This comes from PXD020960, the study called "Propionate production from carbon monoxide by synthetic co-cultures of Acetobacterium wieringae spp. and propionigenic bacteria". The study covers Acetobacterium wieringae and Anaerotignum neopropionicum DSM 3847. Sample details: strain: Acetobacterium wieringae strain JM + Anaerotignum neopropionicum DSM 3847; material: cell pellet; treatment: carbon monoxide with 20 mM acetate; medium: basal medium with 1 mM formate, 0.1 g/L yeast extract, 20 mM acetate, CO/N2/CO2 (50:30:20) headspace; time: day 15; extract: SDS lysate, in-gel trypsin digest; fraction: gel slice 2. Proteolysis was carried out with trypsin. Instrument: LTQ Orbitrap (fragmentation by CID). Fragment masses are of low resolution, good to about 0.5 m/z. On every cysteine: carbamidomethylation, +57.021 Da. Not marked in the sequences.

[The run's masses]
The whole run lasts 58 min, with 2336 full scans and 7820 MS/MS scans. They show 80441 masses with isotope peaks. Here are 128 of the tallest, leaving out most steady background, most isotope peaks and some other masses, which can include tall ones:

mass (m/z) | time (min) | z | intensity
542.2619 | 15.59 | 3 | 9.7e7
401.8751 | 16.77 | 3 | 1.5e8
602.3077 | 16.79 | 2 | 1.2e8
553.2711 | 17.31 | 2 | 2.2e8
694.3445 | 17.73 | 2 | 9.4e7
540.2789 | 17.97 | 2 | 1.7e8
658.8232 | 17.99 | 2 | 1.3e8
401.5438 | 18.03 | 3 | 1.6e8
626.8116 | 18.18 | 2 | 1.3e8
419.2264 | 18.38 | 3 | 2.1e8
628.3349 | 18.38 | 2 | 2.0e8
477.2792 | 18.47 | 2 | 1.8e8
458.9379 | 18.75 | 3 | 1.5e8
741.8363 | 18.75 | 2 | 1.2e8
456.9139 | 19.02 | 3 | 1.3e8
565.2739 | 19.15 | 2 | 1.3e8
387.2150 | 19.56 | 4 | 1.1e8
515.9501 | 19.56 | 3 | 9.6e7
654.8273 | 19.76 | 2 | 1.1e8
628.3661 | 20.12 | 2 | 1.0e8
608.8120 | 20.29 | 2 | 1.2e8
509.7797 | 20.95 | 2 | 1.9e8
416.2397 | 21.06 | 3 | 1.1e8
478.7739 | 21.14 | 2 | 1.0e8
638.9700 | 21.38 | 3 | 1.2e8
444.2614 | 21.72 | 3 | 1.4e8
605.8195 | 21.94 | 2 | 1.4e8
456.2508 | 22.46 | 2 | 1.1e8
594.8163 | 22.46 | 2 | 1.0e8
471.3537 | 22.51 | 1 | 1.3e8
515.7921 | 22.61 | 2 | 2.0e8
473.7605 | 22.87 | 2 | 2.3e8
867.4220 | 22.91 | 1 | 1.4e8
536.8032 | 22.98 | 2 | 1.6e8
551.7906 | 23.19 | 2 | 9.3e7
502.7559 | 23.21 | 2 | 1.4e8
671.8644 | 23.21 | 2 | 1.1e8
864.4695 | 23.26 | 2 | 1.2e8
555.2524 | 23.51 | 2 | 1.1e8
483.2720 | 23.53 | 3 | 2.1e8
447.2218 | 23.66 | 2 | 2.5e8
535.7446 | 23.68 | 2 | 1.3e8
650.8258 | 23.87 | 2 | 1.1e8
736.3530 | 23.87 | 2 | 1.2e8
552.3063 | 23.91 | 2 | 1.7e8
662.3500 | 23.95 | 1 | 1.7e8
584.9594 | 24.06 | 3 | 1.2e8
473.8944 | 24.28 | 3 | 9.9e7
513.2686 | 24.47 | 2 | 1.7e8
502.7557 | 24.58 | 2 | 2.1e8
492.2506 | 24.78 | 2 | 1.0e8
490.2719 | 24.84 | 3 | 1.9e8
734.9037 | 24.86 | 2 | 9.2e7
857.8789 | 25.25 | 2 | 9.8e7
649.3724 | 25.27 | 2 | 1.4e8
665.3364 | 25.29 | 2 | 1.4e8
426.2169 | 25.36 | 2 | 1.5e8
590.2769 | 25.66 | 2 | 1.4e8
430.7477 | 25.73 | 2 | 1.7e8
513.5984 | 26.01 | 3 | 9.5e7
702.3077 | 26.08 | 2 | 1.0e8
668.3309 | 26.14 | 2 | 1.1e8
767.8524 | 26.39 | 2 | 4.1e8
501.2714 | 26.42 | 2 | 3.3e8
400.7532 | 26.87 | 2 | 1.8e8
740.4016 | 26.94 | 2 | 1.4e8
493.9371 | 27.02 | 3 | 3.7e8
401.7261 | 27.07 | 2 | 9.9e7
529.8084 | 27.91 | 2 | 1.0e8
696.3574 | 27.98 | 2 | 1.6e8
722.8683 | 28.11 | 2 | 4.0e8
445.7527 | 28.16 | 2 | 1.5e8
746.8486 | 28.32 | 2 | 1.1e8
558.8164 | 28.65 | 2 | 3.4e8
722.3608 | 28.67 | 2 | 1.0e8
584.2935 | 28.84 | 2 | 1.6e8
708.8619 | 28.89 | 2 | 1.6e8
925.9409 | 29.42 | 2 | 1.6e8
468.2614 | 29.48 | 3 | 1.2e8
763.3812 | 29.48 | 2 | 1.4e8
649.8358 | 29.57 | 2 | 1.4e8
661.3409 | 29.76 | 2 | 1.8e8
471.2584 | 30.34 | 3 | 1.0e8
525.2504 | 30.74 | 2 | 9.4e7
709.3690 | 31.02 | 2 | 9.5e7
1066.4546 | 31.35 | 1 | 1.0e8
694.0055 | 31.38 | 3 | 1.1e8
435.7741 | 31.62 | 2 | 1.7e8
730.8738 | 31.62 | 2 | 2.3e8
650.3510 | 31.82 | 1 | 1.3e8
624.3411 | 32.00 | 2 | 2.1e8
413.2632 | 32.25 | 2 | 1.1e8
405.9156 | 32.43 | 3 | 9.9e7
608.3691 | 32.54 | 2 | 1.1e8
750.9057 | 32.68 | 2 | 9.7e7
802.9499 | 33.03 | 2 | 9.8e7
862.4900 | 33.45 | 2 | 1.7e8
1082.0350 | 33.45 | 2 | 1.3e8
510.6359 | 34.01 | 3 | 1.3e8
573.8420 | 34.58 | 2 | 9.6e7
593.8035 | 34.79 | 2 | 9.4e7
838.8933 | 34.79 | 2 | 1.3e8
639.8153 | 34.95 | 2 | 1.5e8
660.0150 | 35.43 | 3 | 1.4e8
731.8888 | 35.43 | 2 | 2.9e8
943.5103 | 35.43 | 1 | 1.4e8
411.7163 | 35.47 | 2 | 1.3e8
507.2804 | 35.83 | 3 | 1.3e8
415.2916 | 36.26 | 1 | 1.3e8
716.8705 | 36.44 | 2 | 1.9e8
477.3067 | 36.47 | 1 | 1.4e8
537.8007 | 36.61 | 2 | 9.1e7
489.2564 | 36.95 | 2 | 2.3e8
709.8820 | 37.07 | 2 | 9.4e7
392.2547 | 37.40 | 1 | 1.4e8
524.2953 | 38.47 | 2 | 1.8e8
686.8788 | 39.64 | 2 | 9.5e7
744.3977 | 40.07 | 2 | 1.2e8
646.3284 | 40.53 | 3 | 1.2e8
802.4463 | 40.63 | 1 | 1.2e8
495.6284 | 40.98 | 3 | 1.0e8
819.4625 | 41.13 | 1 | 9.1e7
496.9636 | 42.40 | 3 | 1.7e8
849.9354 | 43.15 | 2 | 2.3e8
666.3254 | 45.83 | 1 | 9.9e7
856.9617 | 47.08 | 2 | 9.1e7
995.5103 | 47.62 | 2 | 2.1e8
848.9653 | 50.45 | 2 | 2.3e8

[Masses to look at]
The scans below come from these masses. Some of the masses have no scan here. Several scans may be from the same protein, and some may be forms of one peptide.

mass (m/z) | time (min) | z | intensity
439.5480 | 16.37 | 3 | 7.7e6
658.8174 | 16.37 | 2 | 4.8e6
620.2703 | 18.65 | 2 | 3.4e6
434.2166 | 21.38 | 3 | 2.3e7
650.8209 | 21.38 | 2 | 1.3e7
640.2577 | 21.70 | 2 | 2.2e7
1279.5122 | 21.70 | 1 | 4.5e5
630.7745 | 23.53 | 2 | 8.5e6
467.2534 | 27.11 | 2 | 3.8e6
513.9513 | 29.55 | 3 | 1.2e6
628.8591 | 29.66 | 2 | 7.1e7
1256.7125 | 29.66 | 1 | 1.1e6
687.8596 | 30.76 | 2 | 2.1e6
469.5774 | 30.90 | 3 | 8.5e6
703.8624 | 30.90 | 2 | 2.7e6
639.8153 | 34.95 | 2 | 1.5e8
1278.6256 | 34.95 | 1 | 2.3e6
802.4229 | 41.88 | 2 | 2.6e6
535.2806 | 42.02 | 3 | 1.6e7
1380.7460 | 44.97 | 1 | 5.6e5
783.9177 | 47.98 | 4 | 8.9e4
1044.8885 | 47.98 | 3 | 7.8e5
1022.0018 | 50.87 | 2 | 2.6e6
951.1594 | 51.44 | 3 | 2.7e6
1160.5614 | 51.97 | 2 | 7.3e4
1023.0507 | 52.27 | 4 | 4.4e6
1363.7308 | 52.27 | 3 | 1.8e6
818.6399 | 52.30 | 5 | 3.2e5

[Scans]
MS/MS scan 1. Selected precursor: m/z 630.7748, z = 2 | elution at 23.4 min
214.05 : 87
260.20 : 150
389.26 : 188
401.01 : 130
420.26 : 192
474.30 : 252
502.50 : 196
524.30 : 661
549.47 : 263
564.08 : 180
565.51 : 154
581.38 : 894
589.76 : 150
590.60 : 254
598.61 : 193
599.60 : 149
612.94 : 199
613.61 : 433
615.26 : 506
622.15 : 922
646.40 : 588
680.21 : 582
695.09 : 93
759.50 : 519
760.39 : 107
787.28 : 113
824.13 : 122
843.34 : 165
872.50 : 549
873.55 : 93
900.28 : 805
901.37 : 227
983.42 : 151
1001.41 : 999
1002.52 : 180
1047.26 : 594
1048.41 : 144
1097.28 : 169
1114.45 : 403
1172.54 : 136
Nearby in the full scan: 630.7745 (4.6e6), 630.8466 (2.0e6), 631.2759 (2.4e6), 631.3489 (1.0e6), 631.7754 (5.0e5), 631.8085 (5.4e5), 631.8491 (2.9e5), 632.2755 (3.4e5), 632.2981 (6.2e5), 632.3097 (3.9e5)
Identified fragments:
y_2 +LK: 260.20
y_3 +C: 420.26
y_4 +E: 549.47
y_5 +M: 680.21
y_6 +Y: 843.34
y_7 +G: 900.28
y_8 +M[+15.9949]: 1047.26
y_8^2: 524.30
b_2 +VN: 214.05
b_8: 1001.41
b_9 +L: 1114.45
b_4-17: 401.01
b_8-18: 983.42
b_9-17: 1097.28
b_5 or y_9^2: 581.38
precursor-18^2: 622.15
y_7 13C: 901.37
b_8 13C: 1002.52
y_8 13C: 1048.41
Possible peptides:
1) VNM[+15.9949]GYMECLK	0.99
Protein: R-phenyllactate dehydratase subunit alpha (fldB, A0A136WE19, Anaerotignum neopropionicum)

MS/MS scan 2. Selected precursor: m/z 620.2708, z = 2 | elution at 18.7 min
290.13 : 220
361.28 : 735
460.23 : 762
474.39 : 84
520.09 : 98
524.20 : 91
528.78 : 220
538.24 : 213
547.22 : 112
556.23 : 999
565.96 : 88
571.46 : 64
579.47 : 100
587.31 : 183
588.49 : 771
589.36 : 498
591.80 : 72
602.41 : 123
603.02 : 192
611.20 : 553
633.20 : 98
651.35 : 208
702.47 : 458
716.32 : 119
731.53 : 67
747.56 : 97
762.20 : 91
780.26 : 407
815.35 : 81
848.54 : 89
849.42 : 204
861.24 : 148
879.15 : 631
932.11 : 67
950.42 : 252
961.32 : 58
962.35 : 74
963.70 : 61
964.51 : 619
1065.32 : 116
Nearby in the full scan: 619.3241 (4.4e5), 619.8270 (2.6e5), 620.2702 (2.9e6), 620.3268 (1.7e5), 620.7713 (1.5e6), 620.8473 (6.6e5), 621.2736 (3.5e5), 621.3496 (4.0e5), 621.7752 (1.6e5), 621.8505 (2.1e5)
Identified fragments:
y_2 +DR: 290.13
y_3 +A: 361.28
y_4 +V: 460.23
y_5 +E: 589.36
y_6 +L: 702.47
y_7 +M[+15.9949]: 849.42
y_8 +D: 964.51
y_9^2 +M[+15.9949]: 556.23
y_10^2 +A: 591.80
b_5: 538.24
b_6 +L: 651.35
b_7 +E: 780.26
b_8 +V: 879.15
b_9 +A: 950.42
b_10 +D: 1065.32
y_5-18: 571.46
b_5-18: 520.09
b_6-18: 633.20
b_7-18: 762.20
b_8-18: 861.24
precursor-18^2: 611.20
Possible peptides:
1) GAM[+15.9949]DM[+15.9949]LEVADR	0.99
Protein: R-phenyllactate dehydratase subunit alpha (fldB, A0A136WE19, Anaerotignum neopropionicum)

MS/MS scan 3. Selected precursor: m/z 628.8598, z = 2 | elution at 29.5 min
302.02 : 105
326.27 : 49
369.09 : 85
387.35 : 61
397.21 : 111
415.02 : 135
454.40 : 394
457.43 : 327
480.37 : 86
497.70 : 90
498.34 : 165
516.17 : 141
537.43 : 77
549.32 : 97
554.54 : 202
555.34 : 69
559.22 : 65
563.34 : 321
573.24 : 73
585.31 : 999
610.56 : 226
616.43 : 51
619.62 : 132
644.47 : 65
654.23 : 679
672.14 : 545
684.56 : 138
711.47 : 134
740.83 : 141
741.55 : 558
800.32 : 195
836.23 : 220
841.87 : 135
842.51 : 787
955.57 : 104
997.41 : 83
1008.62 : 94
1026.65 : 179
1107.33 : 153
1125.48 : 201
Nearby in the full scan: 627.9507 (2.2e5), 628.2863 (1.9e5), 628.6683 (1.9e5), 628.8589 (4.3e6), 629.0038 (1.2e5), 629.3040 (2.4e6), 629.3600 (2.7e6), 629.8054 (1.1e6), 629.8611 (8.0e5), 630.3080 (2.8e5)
Identified fragments:
y_4: 457.43
y_5 +K: 585.31
y_6 +V: 684.56
y_7 +G: 741.55
y_8 +T: 842.51
y_9 +I: 955.57
b_3 +ETA: 302.02
b_4 +I: 415.02
b_5 +T: 516.17
b_6 +G: 573.24
b_7 +V: 672.14
b_8 +K: 800.32
b_11 +PEV: 1125.48
b_11^2: 563.34
b_4-18: 397.21
b_5-18: 498.34
b_7-18: 654.23
a_4: 387.35
a_7: 644.47
b_10-18 or y_10-18: 1008.62
y_10 or b_10: 1026.65
precursor-18^2: 619.62
Possible peptides:
1) ETAITGVKPEVL	0.99
Protein: R-phenyllactate dehydratase subunit alpha (fldB, A0A136WE19, Anaerotignum neopropionicum)

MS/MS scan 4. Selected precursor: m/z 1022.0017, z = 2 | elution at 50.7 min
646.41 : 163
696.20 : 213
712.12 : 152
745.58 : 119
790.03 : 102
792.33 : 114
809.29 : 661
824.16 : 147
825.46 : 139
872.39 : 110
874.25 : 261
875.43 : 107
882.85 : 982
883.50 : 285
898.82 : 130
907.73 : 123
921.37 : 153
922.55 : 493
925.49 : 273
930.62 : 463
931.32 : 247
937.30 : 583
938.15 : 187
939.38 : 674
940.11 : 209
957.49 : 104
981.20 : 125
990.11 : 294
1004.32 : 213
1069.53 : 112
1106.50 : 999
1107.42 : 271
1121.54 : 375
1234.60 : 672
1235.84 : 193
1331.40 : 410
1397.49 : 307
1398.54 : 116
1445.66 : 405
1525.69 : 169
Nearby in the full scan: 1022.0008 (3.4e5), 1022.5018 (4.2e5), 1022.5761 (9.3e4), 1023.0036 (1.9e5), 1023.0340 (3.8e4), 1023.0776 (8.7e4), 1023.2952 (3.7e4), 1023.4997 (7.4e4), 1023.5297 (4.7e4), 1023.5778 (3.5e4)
Identified fragments:
y_6: 712.12
y_7 +L: 825.46
y_8 +P: 922.55
y_10 +PS: 1106.50
y_11 +K: 1234.60
y_12 +Y: 1397.49
y_13 +Q: 1525.69
y_15^2 +M[+15.9949]A: 872.39
b_6: 646.41
b_7 +Y: 809.29
b_8 +K: 937.30
b_10 +PS: 1121.54
b_12 +PL: 1331.40
b_13 +N: 1445.66
b_16^2 +GFD: 882.85
b_17^2 +L: 939.38
y_14-18^2: 790.03
b_7-17: 792.33
b_8 13C: 938.15
y_10 13C: 1107.42
y_12 13C: 1398.54
Possible peptides:
1) IADM[+15.9949]AQYKPSPLNGFDLF	0.99
Protein: R-phenyllactate dehydratase subunit alpha (fldB, A0A136WE19, Anaerotignum neopropionicum)

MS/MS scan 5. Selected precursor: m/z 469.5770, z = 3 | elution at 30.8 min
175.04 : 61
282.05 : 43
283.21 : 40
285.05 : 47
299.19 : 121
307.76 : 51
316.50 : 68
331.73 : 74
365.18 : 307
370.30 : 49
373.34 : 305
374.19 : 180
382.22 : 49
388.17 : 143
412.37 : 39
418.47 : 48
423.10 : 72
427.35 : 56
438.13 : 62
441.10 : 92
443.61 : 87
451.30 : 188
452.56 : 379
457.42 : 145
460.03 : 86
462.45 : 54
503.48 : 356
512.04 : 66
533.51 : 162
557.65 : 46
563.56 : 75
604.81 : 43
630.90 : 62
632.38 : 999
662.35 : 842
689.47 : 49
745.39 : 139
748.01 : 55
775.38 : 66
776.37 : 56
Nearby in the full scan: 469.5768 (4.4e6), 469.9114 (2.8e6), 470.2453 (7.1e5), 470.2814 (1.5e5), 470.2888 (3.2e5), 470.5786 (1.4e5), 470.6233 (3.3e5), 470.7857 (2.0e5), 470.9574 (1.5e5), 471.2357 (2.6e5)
Identified fragments:
y_4: 503.48
y_5 +E: 632.38
y_6 +L: 745.39
y_6^2: 373.34
b_6: 662.35
b_6^2: 331.73
b_7 +L: 775.38
b_7^2: 388.17
b_8^2 +E: 452.56
Possible peptides:
1) KAFADELEENLK	0.99
Protein: R-phenyllactate dehydratase subunit alpha (fldB, A0A136WE19, Anaerotignum neopropionicum)

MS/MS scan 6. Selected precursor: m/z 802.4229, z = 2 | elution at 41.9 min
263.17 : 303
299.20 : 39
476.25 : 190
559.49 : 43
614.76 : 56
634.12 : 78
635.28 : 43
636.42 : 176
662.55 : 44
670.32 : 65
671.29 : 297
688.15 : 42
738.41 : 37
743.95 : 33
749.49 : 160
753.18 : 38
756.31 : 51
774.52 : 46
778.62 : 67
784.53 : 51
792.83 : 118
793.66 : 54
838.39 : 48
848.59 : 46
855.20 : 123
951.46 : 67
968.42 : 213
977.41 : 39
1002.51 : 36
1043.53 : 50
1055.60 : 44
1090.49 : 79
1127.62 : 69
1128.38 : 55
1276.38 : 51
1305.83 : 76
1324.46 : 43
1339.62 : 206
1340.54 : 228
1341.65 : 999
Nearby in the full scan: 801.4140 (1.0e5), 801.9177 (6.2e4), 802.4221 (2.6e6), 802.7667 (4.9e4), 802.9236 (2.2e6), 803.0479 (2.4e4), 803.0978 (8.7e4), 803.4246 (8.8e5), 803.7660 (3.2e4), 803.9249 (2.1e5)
Identified fragments:
y_2 +PF: 263.17
y_4 +GR: 476.25
y_5 +C: 636.42
y_6 +I: 749.49
y_7 +V: 848.59
y_8 +E: 977.41
y_9 +L: 1090.49
b_3 +NAI: 299.20
b_7: 756.31
b_8 +V: 855.20
b_9 +I: 968.42
b_12 +CGR: 1341.65
b_12^2: 671.29
b_7-18: 738.41
b_8-17: 838.39
b_9-17: 951.46
Possible peptides:
1) NAISQLEVICGRPF	0.99
Protein: R-phenyllactate dehydratase subunit alpha (fldB, A0A136WE19, Anaerotignum neopropionicum)

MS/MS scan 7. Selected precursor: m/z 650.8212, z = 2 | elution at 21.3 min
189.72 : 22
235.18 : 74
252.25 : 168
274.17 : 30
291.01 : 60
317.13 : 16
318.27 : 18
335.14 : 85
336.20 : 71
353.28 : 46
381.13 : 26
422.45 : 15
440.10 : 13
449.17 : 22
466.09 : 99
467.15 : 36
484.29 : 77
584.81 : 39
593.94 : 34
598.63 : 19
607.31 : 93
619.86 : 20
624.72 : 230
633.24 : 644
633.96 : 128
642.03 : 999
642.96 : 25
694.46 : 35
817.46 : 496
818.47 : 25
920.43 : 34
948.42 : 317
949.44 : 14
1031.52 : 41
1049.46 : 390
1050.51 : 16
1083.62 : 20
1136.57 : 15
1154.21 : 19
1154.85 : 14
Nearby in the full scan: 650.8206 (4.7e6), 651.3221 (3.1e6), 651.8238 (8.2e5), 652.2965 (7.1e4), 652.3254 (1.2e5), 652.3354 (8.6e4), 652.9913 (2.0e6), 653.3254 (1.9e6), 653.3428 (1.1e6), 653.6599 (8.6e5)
Identified fragments:
y_3 +YAK: 381.13
y_5 +PE: 607.31
y_7 +PI: 817.46
y_8 +M: 948.42
y_9 +T: 1049.46
y_10^2 +H: 593.94
b_2 +NH: 252.25
b_3 +T: 353.28
b_4 +M: 484.29
b_6 +PI: 694.46
b_8 +PE: 920.43
b_9 +Y: 1083.62
y_9-18: 1031.52
y_10-18^2: 584.81
b_2-17: 235.18
b_3-18: 335.14
b_4-18: 466.09
b_10-18: 1136.57
precursor-18^2: 642.03
y_7 13C: 818.47
y_8 13C: 949.44
y_9 13C: 1050.51
Possible peptides:
1) NHTMPIPEYAK	0.99
Protein: R-phenyllactate dehydratase subunit alpha (fldB, A0A136WE19, Anaerotignum neopropionicum)

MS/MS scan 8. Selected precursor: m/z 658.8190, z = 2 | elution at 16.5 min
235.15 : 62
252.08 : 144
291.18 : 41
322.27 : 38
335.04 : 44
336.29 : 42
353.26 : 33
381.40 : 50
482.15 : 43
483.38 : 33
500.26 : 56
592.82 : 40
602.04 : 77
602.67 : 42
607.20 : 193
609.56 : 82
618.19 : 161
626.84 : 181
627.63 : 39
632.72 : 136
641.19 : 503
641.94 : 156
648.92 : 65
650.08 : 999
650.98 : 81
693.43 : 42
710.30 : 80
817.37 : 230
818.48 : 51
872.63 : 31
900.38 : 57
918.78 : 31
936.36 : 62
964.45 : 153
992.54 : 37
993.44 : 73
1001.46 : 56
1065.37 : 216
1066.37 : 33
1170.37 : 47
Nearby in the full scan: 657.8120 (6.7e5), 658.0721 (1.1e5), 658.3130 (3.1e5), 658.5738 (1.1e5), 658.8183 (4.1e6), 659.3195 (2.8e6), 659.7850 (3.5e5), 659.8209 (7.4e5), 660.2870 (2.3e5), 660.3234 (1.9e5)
Relative to scan 7, the neutral mass is about 16.00 Da heavier. Recurring here: scan 7's b_2, b_3, y_3, y_5 and y_7. Shifted by that mass: scan 7's b_4 to 500.26, b_6 to 710.30, b_8 to 936.36, y_8 to 964.45, y_9 to 1065.37.
Identified fragments:
y_3 +YAK: 381.40
y_5 +PE: 607.20
y_7 +PI: 817.37
y_8 +M[+15.9949]: 964.45
y_9 +T: 1065.37
y_10^2 +H: 602.04
b_2 +NH: 252.08
b_3 +T: 353.26
b_4 +M[+15.9949]: 500.26
b_6 +PI: 710.30
b_8 +PE: 936.36
b_10 +YA: 1170.37
b_2-17: 235.15
b_3-18: 335.04
b_4-18: 482.15
b_6-17: 693.43
precursor-18^2: 650.08
y_7 13C: 818.48
y_9 13C: 1066.37
Possible peptides:
1) NHTM[+15.9949]PIPEYAK	0.99
Protein: R-phenyllactate dehydratase subunit alpha (fldB, A0A136WE19, Anaerotignum neopropionicum)

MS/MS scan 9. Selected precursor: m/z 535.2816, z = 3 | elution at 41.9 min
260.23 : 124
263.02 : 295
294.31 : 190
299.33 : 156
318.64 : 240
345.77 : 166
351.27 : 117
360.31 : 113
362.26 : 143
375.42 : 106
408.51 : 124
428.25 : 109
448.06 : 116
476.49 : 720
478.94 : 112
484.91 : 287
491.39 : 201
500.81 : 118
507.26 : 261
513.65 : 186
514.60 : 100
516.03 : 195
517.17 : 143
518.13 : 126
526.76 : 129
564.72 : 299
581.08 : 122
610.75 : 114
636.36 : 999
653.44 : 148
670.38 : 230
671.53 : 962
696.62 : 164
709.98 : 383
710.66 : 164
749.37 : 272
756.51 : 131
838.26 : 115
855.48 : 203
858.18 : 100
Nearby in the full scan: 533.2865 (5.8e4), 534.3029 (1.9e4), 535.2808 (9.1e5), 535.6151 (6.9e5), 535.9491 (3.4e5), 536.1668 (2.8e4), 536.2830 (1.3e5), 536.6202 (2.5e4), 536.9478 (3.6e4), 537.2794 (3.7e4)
The same neutral mass as scan 6, in a different charge state and at about the same time. The peaks in common include that scan's b_3, b_7, b_8, b_12^2, y_2, y_4, y_5 and y_6.
Identified fragments:
y_2 +PF: 263.02
y_4 +GR: 476.49
y_5 +C: 636.36
y_6 +I: 749.37
y_6^2: 375.42
y_11^2: 653.44
y_12^2 +I: 709.98
b_3 +NAI: 299.33
b_7: 756.51
b_8 +V: 855.48
b_8^2: 428.25
b_9^2 +I: 484.91
b_12^2 +CGR: 671.53
Possible peptides:
1) NAISQLEVICGRPF	0.99
Protein: R-phenyllactate dehydratase subunit alpha (fldB, A0A136WE19, Anaerotignum neopropionicum)

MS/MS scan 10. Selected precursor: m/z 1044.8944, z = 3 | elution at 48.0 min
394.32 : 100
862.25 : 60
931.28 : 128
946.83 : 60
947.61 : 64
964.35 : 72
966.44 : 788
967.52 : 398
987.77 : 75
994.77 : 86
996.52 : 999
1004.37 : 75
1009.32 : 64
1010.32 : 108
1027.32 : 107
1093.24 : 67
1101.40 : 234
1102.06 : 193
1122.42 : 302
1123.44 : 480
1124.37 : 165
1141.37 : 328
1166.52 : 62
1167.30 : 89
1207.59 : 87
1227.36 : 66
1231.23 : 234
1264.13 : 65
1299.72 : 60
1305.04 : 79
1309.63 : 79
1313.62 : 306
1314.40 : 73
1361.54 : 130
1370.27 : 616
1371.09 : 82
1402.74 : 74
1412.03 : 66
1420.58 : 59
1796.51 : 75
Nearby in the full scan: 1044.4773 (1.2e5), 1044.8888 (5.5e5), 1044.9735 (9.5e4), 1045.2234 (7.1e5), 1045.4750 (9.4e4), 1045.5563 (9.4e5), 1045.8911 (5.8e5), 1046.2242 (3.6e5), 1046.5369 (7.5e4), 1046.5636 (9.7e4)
Identified fragments:
y_3 +TCN: 394.32
y_8: 931.28
y_10 +PL: 1141.37
y_23^2: 1231.23
b_19^2: 946.83
b_20^2 +V: 996.52
b_22^2 +PL: 1101.40
b_24^2 +PD: 1207.59
b_25^2 +L: 1264.13
b_26^2 +V: 1313.62
b_27^2 +I: 1370.27
b_28^2 +T: 1420.58
y_9-17: 1027.32
y_10-18: 1123.44
b_10-17: 1009.32
b_27-18^2 or b_27-17^2: 1361.54
y_10-18 13C: 1124.37
Possible peptides:
1) ETAITGVKPEVLVNSPAADVPLPDLVITCN	0.90
Protein: R-phenyllactate dehydratase subunit alpha (fldB, A0A136WE19, Anaerotignum neopropionicum)

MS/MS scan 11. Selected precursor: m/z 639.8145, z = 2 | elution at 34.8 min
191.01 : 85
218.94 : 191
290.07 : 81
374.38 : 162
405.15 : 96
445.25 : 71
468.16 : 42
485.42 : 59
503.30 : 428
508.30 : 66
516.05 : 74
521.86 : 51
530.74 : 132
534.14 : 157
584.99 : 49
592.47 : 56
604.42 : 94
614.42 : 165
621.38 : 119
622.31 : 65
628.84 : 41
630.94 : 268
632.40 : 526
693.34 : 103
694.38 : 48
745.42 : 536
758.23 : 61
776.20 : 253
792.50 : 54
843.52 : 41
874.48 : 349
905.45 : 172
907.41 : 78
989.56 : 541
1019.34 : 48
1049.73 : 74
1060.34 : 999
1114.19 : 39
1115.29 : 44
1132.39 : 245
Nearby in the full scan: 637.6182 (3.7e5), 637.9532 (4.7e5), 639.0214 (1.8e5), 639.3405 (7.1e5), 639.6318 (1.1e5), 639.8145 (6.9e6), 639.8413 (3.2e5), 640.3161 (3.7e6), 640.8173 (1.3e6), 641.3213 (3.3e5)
Compared with scan 5, this peptide measures about 128.09 Da lighter. Recurring here: that scan's y_4, y_5 and y_6. Moved by the same mass: scan 5's b_6 to 534.14 (b_5 here).
Identified fragments:
y_3 +NLK: 374.38
y_4 +E: 503.30
y_5 +E: 632.40
y_6 +L: 745.42
y_7 +E: 874.48
y_8 +D: 989.56
y_9 +A: 1060.34
y_9^2: 530.74
y_10^2 +F: 604.42
b_2 +AF: 218.94
b_3 +A: 290.07
b_4 +D: 405.15
b_5 +E: 534.14
b_7 +LE: 776.20
b_8 +E: 905.45
b_9 +N: 1019.34
b_10 +L: 1132.39
y_4-18: 485.42
y_5-18: 614.42
y_9-18^2: 521.86
b_5-18: 516.05
b_7-18: 758.23
b_10-17: 1115.29
a_2: 191.01
precursor-18^2: 630.94
Possible peptides:
1) AFADELEENLK	0.99
Protein: R-phenyllactate dehydratase subunit alpha (fldB, A0A136WE19, Anaerotignum neopropionicum)

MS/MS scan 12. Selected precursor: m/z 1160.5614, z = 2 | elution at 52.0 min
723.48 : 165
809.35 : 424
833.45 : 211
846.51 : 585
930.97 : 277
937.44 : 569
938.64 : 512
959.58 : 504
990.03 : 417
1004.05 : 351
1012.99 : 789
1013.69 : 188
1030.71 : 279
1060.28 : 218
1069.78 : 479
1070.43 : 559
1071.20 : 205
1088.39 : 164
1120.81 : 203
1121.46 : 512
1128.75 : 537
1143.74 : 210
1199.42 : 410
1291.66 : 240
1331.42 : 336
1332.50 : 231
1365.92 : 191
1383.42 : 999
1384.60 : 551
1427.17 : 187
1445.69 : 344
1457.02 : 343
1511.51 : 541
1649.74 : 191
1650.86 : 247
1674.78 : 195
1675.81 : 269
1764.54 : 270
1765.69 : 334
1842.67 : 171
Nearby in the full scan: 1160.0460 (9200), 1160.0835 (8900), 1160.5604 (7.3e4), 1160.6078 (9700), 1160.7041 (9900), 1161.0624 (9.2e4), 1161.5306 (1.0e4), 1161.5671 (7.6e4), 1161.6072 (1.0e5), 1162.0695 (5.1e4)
Relative to scan 4, the neutral mass is about 277.12 Da heavier. The peaks in common include scan 4's b_7, b_10, b_12 and b_13. Shifted by that mass: scan 4's y_8 to 1199.42 (y_10 here), y_10 to 1383.42 (y_12 here), y_11 to 1511.51 (y_13 here), y_12 to 1674.78 (y_14 here).
Identified fragments:
y_10: 1199.42
y_12 +PS: 1383.42
y_13 +K: 1511.51
y_14 +Y: 1674.78
b_7: 809.35
b_10 +KPS: 1121.46
b_12 +PL: 1331.42
b_13 +N: 1445.69
b_13^2: 723.48
b_15 +GF: 1649.74
b_16 +D: 1764.54
b_18^2 +LF: 1012.99
b_19^2 +N: 1069.78
b_8 or y_16^2: 937.44
b_12 13C: 1332.50
y_12 13C: 1384.60
b_16 13C: 1765.69
Possible peptides:
1) IADM[+15.9949]AQYKPSPLNGFDLFNY	0.90
Protein: R-phenyllactate dehydratase subunit alpha (fldB, A0A136WE19, Anaerotignum neopropionicum)

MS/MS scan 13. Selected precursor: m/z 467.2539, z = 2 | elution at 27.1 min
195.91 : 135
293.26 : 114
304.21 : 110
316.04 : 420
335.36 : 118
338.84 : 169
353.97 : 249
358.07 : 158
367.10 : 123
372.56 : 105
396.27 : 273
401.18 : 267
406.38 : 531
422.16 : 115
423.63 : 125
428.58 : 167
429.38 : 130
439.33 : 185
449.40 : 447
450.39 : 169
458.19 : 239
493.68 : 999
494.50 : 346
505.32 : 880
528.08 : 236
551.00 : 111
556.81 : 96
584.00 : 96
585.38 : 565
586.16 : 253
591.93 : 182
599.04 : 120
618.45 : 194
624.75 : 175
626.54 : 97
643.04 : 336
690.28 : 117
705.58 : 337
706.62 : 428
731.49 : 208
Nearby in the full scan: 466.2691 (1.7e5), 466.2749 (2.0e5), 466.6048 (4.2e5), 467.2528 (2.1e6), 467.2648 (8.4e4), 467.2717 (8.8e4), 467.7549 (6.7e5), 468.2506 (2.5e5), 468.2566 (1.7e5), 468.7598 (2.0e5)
Identified fragments:
y_2 +CR: 335.36
y_3 +A: 406.38
y_4 +V: 505.32
y_5 +I: 618.45
y_6 +L: 731.49
b_3 +MAL: 316.04
precursor-18^2: 458.19
Possible peptides:
1) MALIVACR	0.99
Protein: R-phenyllactate dehydratase subunit alpha (fldB, A0A136WE19, Anaerotignum neopropionicum)

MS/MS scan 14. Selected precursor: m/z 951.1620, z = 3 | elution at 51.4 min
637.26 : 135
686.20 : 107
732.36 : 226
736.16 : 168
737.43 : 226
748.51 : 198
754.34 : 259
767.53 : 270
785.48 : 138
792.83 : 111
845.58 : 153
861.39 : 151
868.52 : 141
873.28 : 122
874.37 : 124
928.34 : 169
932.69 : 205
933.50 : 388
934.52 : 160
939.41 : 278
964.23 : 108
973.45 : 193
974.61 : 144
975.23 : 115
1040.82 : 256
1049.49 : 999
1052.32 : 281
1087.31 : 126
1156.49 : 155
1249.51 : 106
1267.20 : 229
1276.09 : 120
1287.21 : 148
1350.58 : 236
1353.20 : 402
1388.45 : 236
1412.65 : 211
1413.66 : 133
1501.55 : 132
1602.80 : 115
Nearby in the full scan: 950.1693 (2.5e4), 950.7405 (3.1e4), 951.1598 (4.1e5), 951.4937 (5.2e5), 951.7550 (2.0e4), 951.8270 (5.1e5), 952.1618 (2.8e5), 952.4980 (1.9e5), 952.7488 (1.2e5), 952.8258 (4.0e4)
Identified fragments:
y_7: 861.39
y_10 +CNN: 1249.51
y_11 +T: 1350.58
y_12^2 +I: 732.36
y_18^2: 1049.49
y_20^2 +DV: 1156.49
y_23^2 +PAA: 1276.09
b_8: 754.34
b_16: 1602.80
b_18^2 +CN: 939.41
b_25^2: 1353.20
y_23-18^2: 1267.20
b_7-18: 637.26
b_16-18^2: 792.83
Possible peptides:
1) VNSPAADVPLPDLVITCNNICNTLLK	0.90
Protein: R-phenyllactate dehydratase subunit alpha (fldB, A0A136WE19, Anaerotignum neopropionicum)

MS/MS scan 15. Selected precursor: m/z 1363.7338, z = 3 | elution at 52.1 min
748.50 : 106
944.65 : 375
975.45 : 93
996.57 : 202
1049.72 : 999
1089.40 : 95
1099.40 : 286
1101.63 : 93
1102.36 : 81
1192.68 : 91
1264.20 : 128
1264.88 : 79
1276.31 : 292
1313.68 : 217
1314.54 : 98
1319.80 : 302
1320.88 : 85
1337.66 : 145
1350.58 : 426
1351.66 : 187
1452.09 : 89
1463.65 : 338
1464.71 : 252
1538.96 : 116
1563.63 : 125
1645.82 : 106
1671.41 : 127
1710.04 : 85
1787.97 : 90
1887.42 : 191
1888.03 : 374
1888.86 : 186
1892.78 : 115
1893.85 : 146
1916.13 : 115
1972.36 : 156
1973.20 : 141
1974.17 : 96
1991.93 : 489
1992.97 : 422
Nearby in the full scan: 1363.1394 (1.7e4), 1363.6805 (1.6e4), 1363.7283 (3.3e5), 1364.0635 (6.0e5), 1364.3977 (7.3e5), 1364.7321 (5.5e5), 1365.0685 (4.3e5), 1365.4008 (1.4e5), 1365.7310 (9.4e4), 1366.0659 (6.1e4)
Against scan 10, this peptide measures about 956.52 Da heavier. Shared peaks include that scan's b_20^2, b_22^2, b_25^2 and b_26^2. Moved by the same mass: that scan's y_3 to 1350.58 (y_11 here), y_8 to 1888.03 (y_16 here).
Identified fragments:
y_6: 748.50
y_8 +NI: 975.45
y_9 +N: 1089.40
y_11 +TC: 1350.58
y_12 +I: 1463.65
y_16: 1888.03
y_16^2: 944.65
y_18^2 +PL: 1049.72
y_19^2 +V: 1099.40
y_23^2: 1276.31
y_24^2 +S: 1319.80
y_30^2: 1645.82
b_13: 1337.66
b_15 +NS: 1538.96
b_19: 1892.78
b_20 +V: 1991.93
b_20^2: 996.57
b_22^2 +PL: 1101.63
b_25^2 +PDL: 1264.20
b_26^2 +V: 1313.68
b_32^2: 1671.41
b_37^2: 1972.36
y_11 13C: 1351.66
y_12 13C: 1464.71
y_16 13C: 1888.86
b_20 13C: 1992.97
Possible peptides:
1) ETAITGVKPEVLVNSPAADVPLPDLVITCNNICNTLLK	0.90
Protein: R-phenyllactate dehydratase subunit alpha (fldB, A0A136WE19, Anaerotignum neopropionicum)

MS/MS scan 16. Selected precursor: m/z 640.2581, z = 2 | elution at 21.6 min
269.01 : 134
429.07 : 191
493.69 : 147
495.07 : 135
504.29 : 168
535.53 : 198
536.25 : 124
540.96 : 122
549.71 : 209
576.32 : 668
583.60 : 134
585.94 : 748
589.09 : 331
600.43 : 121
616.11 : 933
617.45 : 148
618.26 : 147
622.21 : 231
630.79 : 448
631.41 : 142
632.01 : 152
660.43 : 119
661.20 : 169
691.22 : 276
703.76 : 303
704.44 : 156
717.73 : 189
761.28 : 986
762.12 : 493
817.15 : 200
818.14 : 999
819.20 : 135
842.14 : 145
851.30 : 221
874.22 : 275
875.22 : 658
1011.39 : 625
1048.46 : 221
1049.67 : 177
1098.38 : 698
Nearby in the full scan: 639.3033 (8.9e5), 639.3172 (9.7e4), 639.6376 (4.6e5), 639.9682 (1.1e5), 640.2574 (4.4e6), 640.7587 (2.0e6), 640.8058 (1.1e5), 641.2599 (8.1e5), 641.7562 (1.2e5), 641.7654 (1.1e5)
Identified fragments:
y_2 +SY: 269.01
y_3 +C: 429.07
y_4 +C: 589.09
y_6 +ID: 817.15
b_5: 576.32
b_6 +D: 691.22
b_7 +C: 851.30
b_8 +C: 1011.39
b_9 +S: 1098.38
b_9^2: 549.71
precursor-18^2: 630.79
Possible peptides:
1) KGYNIDCCSY	0.99
Protein: R-phenyllactate dehydratase subunit alpha (fldB, A0A136WE19, Anaerotignum neopropionicum)

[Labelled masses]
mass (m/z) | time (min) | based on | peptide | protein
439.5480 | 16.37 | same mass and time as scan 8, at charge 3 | NHTM[+15.9949]PIPEYAK | fldB
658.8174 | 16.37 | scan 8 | NHTM[+15.9949]PIPEYAK | fldB
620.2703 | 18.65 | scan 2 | GAM[+15.9949]DM[+15.9949]LEVADR | fldB
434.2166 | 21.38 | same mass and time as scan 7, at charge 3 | NHTMPIPEYAK | fldB
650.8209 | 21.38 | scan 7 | NHTMPIPEYAK | fldB
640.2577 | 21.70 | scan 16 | KGYNIDCCSY | fldB
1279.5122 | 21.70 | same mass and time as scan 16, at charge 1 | KGYNIDCCSY | fldB
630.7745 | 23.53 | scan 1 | VNM[+15.9949]GYMECLK | fldB
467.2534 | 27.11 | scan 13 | MALIVACR | fldB
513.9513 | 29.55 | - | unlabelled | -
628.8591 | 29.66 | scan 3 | ETAITGVKPEVL | fldB
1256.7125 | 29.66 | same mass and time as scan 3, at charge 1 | ETAITGVKPEVL | fldB
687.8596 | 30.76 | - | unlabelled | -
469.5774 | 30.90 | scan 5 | KAFADELEENLK | fldB
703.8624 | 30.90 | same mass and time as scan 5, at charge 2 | KAFADELEENLK | fldB
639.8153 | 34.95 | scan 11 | AFADELEENLK | fldB
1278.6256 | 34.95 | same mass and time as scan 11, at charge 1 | AFADELEENLK | fldB
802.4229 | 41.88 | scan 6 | NAISQLEVICGRPF | fldB
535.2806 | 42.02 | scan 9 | NAISQLEVICGRPF | fldB
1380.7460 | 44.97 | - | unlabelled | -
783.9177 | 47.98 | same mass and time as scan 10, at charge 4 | ETAITGVKPEVLVNSPAADVPLPDLVITCN | fldB
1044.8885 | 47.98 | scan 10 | ETAITGVKPEVLVNSPAADVPLPDLVITCN | fldB
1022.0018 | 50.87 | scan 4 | IADM[+15.9949]AQYKPSPLNGFDLF | fldB
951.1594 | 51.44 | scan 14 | VNSPAADVPLPDLVITCNNICNTLLK | fldB
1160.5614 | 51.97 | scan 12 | IADM[+15.9949]AQYKPSPLNGFDLFNY | fldB
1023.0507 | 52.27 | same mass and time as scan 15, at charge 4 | ETAITGVKPEVLVNSPAADVPLPDLVITCNNICNTLLK | fldB
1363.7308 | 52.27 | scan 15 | ETAITGVKPEVLVNSPAADVPLPDLVITCNNICNTLLK | fldB
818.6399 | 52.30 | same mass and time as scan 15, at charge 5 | ETAITGVKPEVLVNSPAADVPLPDLVITCNNICNTLLK | fldB

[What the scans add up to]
- Scans 1, 2, 3, 4, 5, 6, 7, 8, 9, 10, 11, 12, 13, 14, 15 and 16: 14 peptides of R-phenyllactate dehydratase subunit alpha (fldB, A0A136WE19, Anaerotignum neopropionicum). These scans cover residues 68-88, 91-138, 159-169, 178-191, 213-240 and 250-261 of its 422 residues.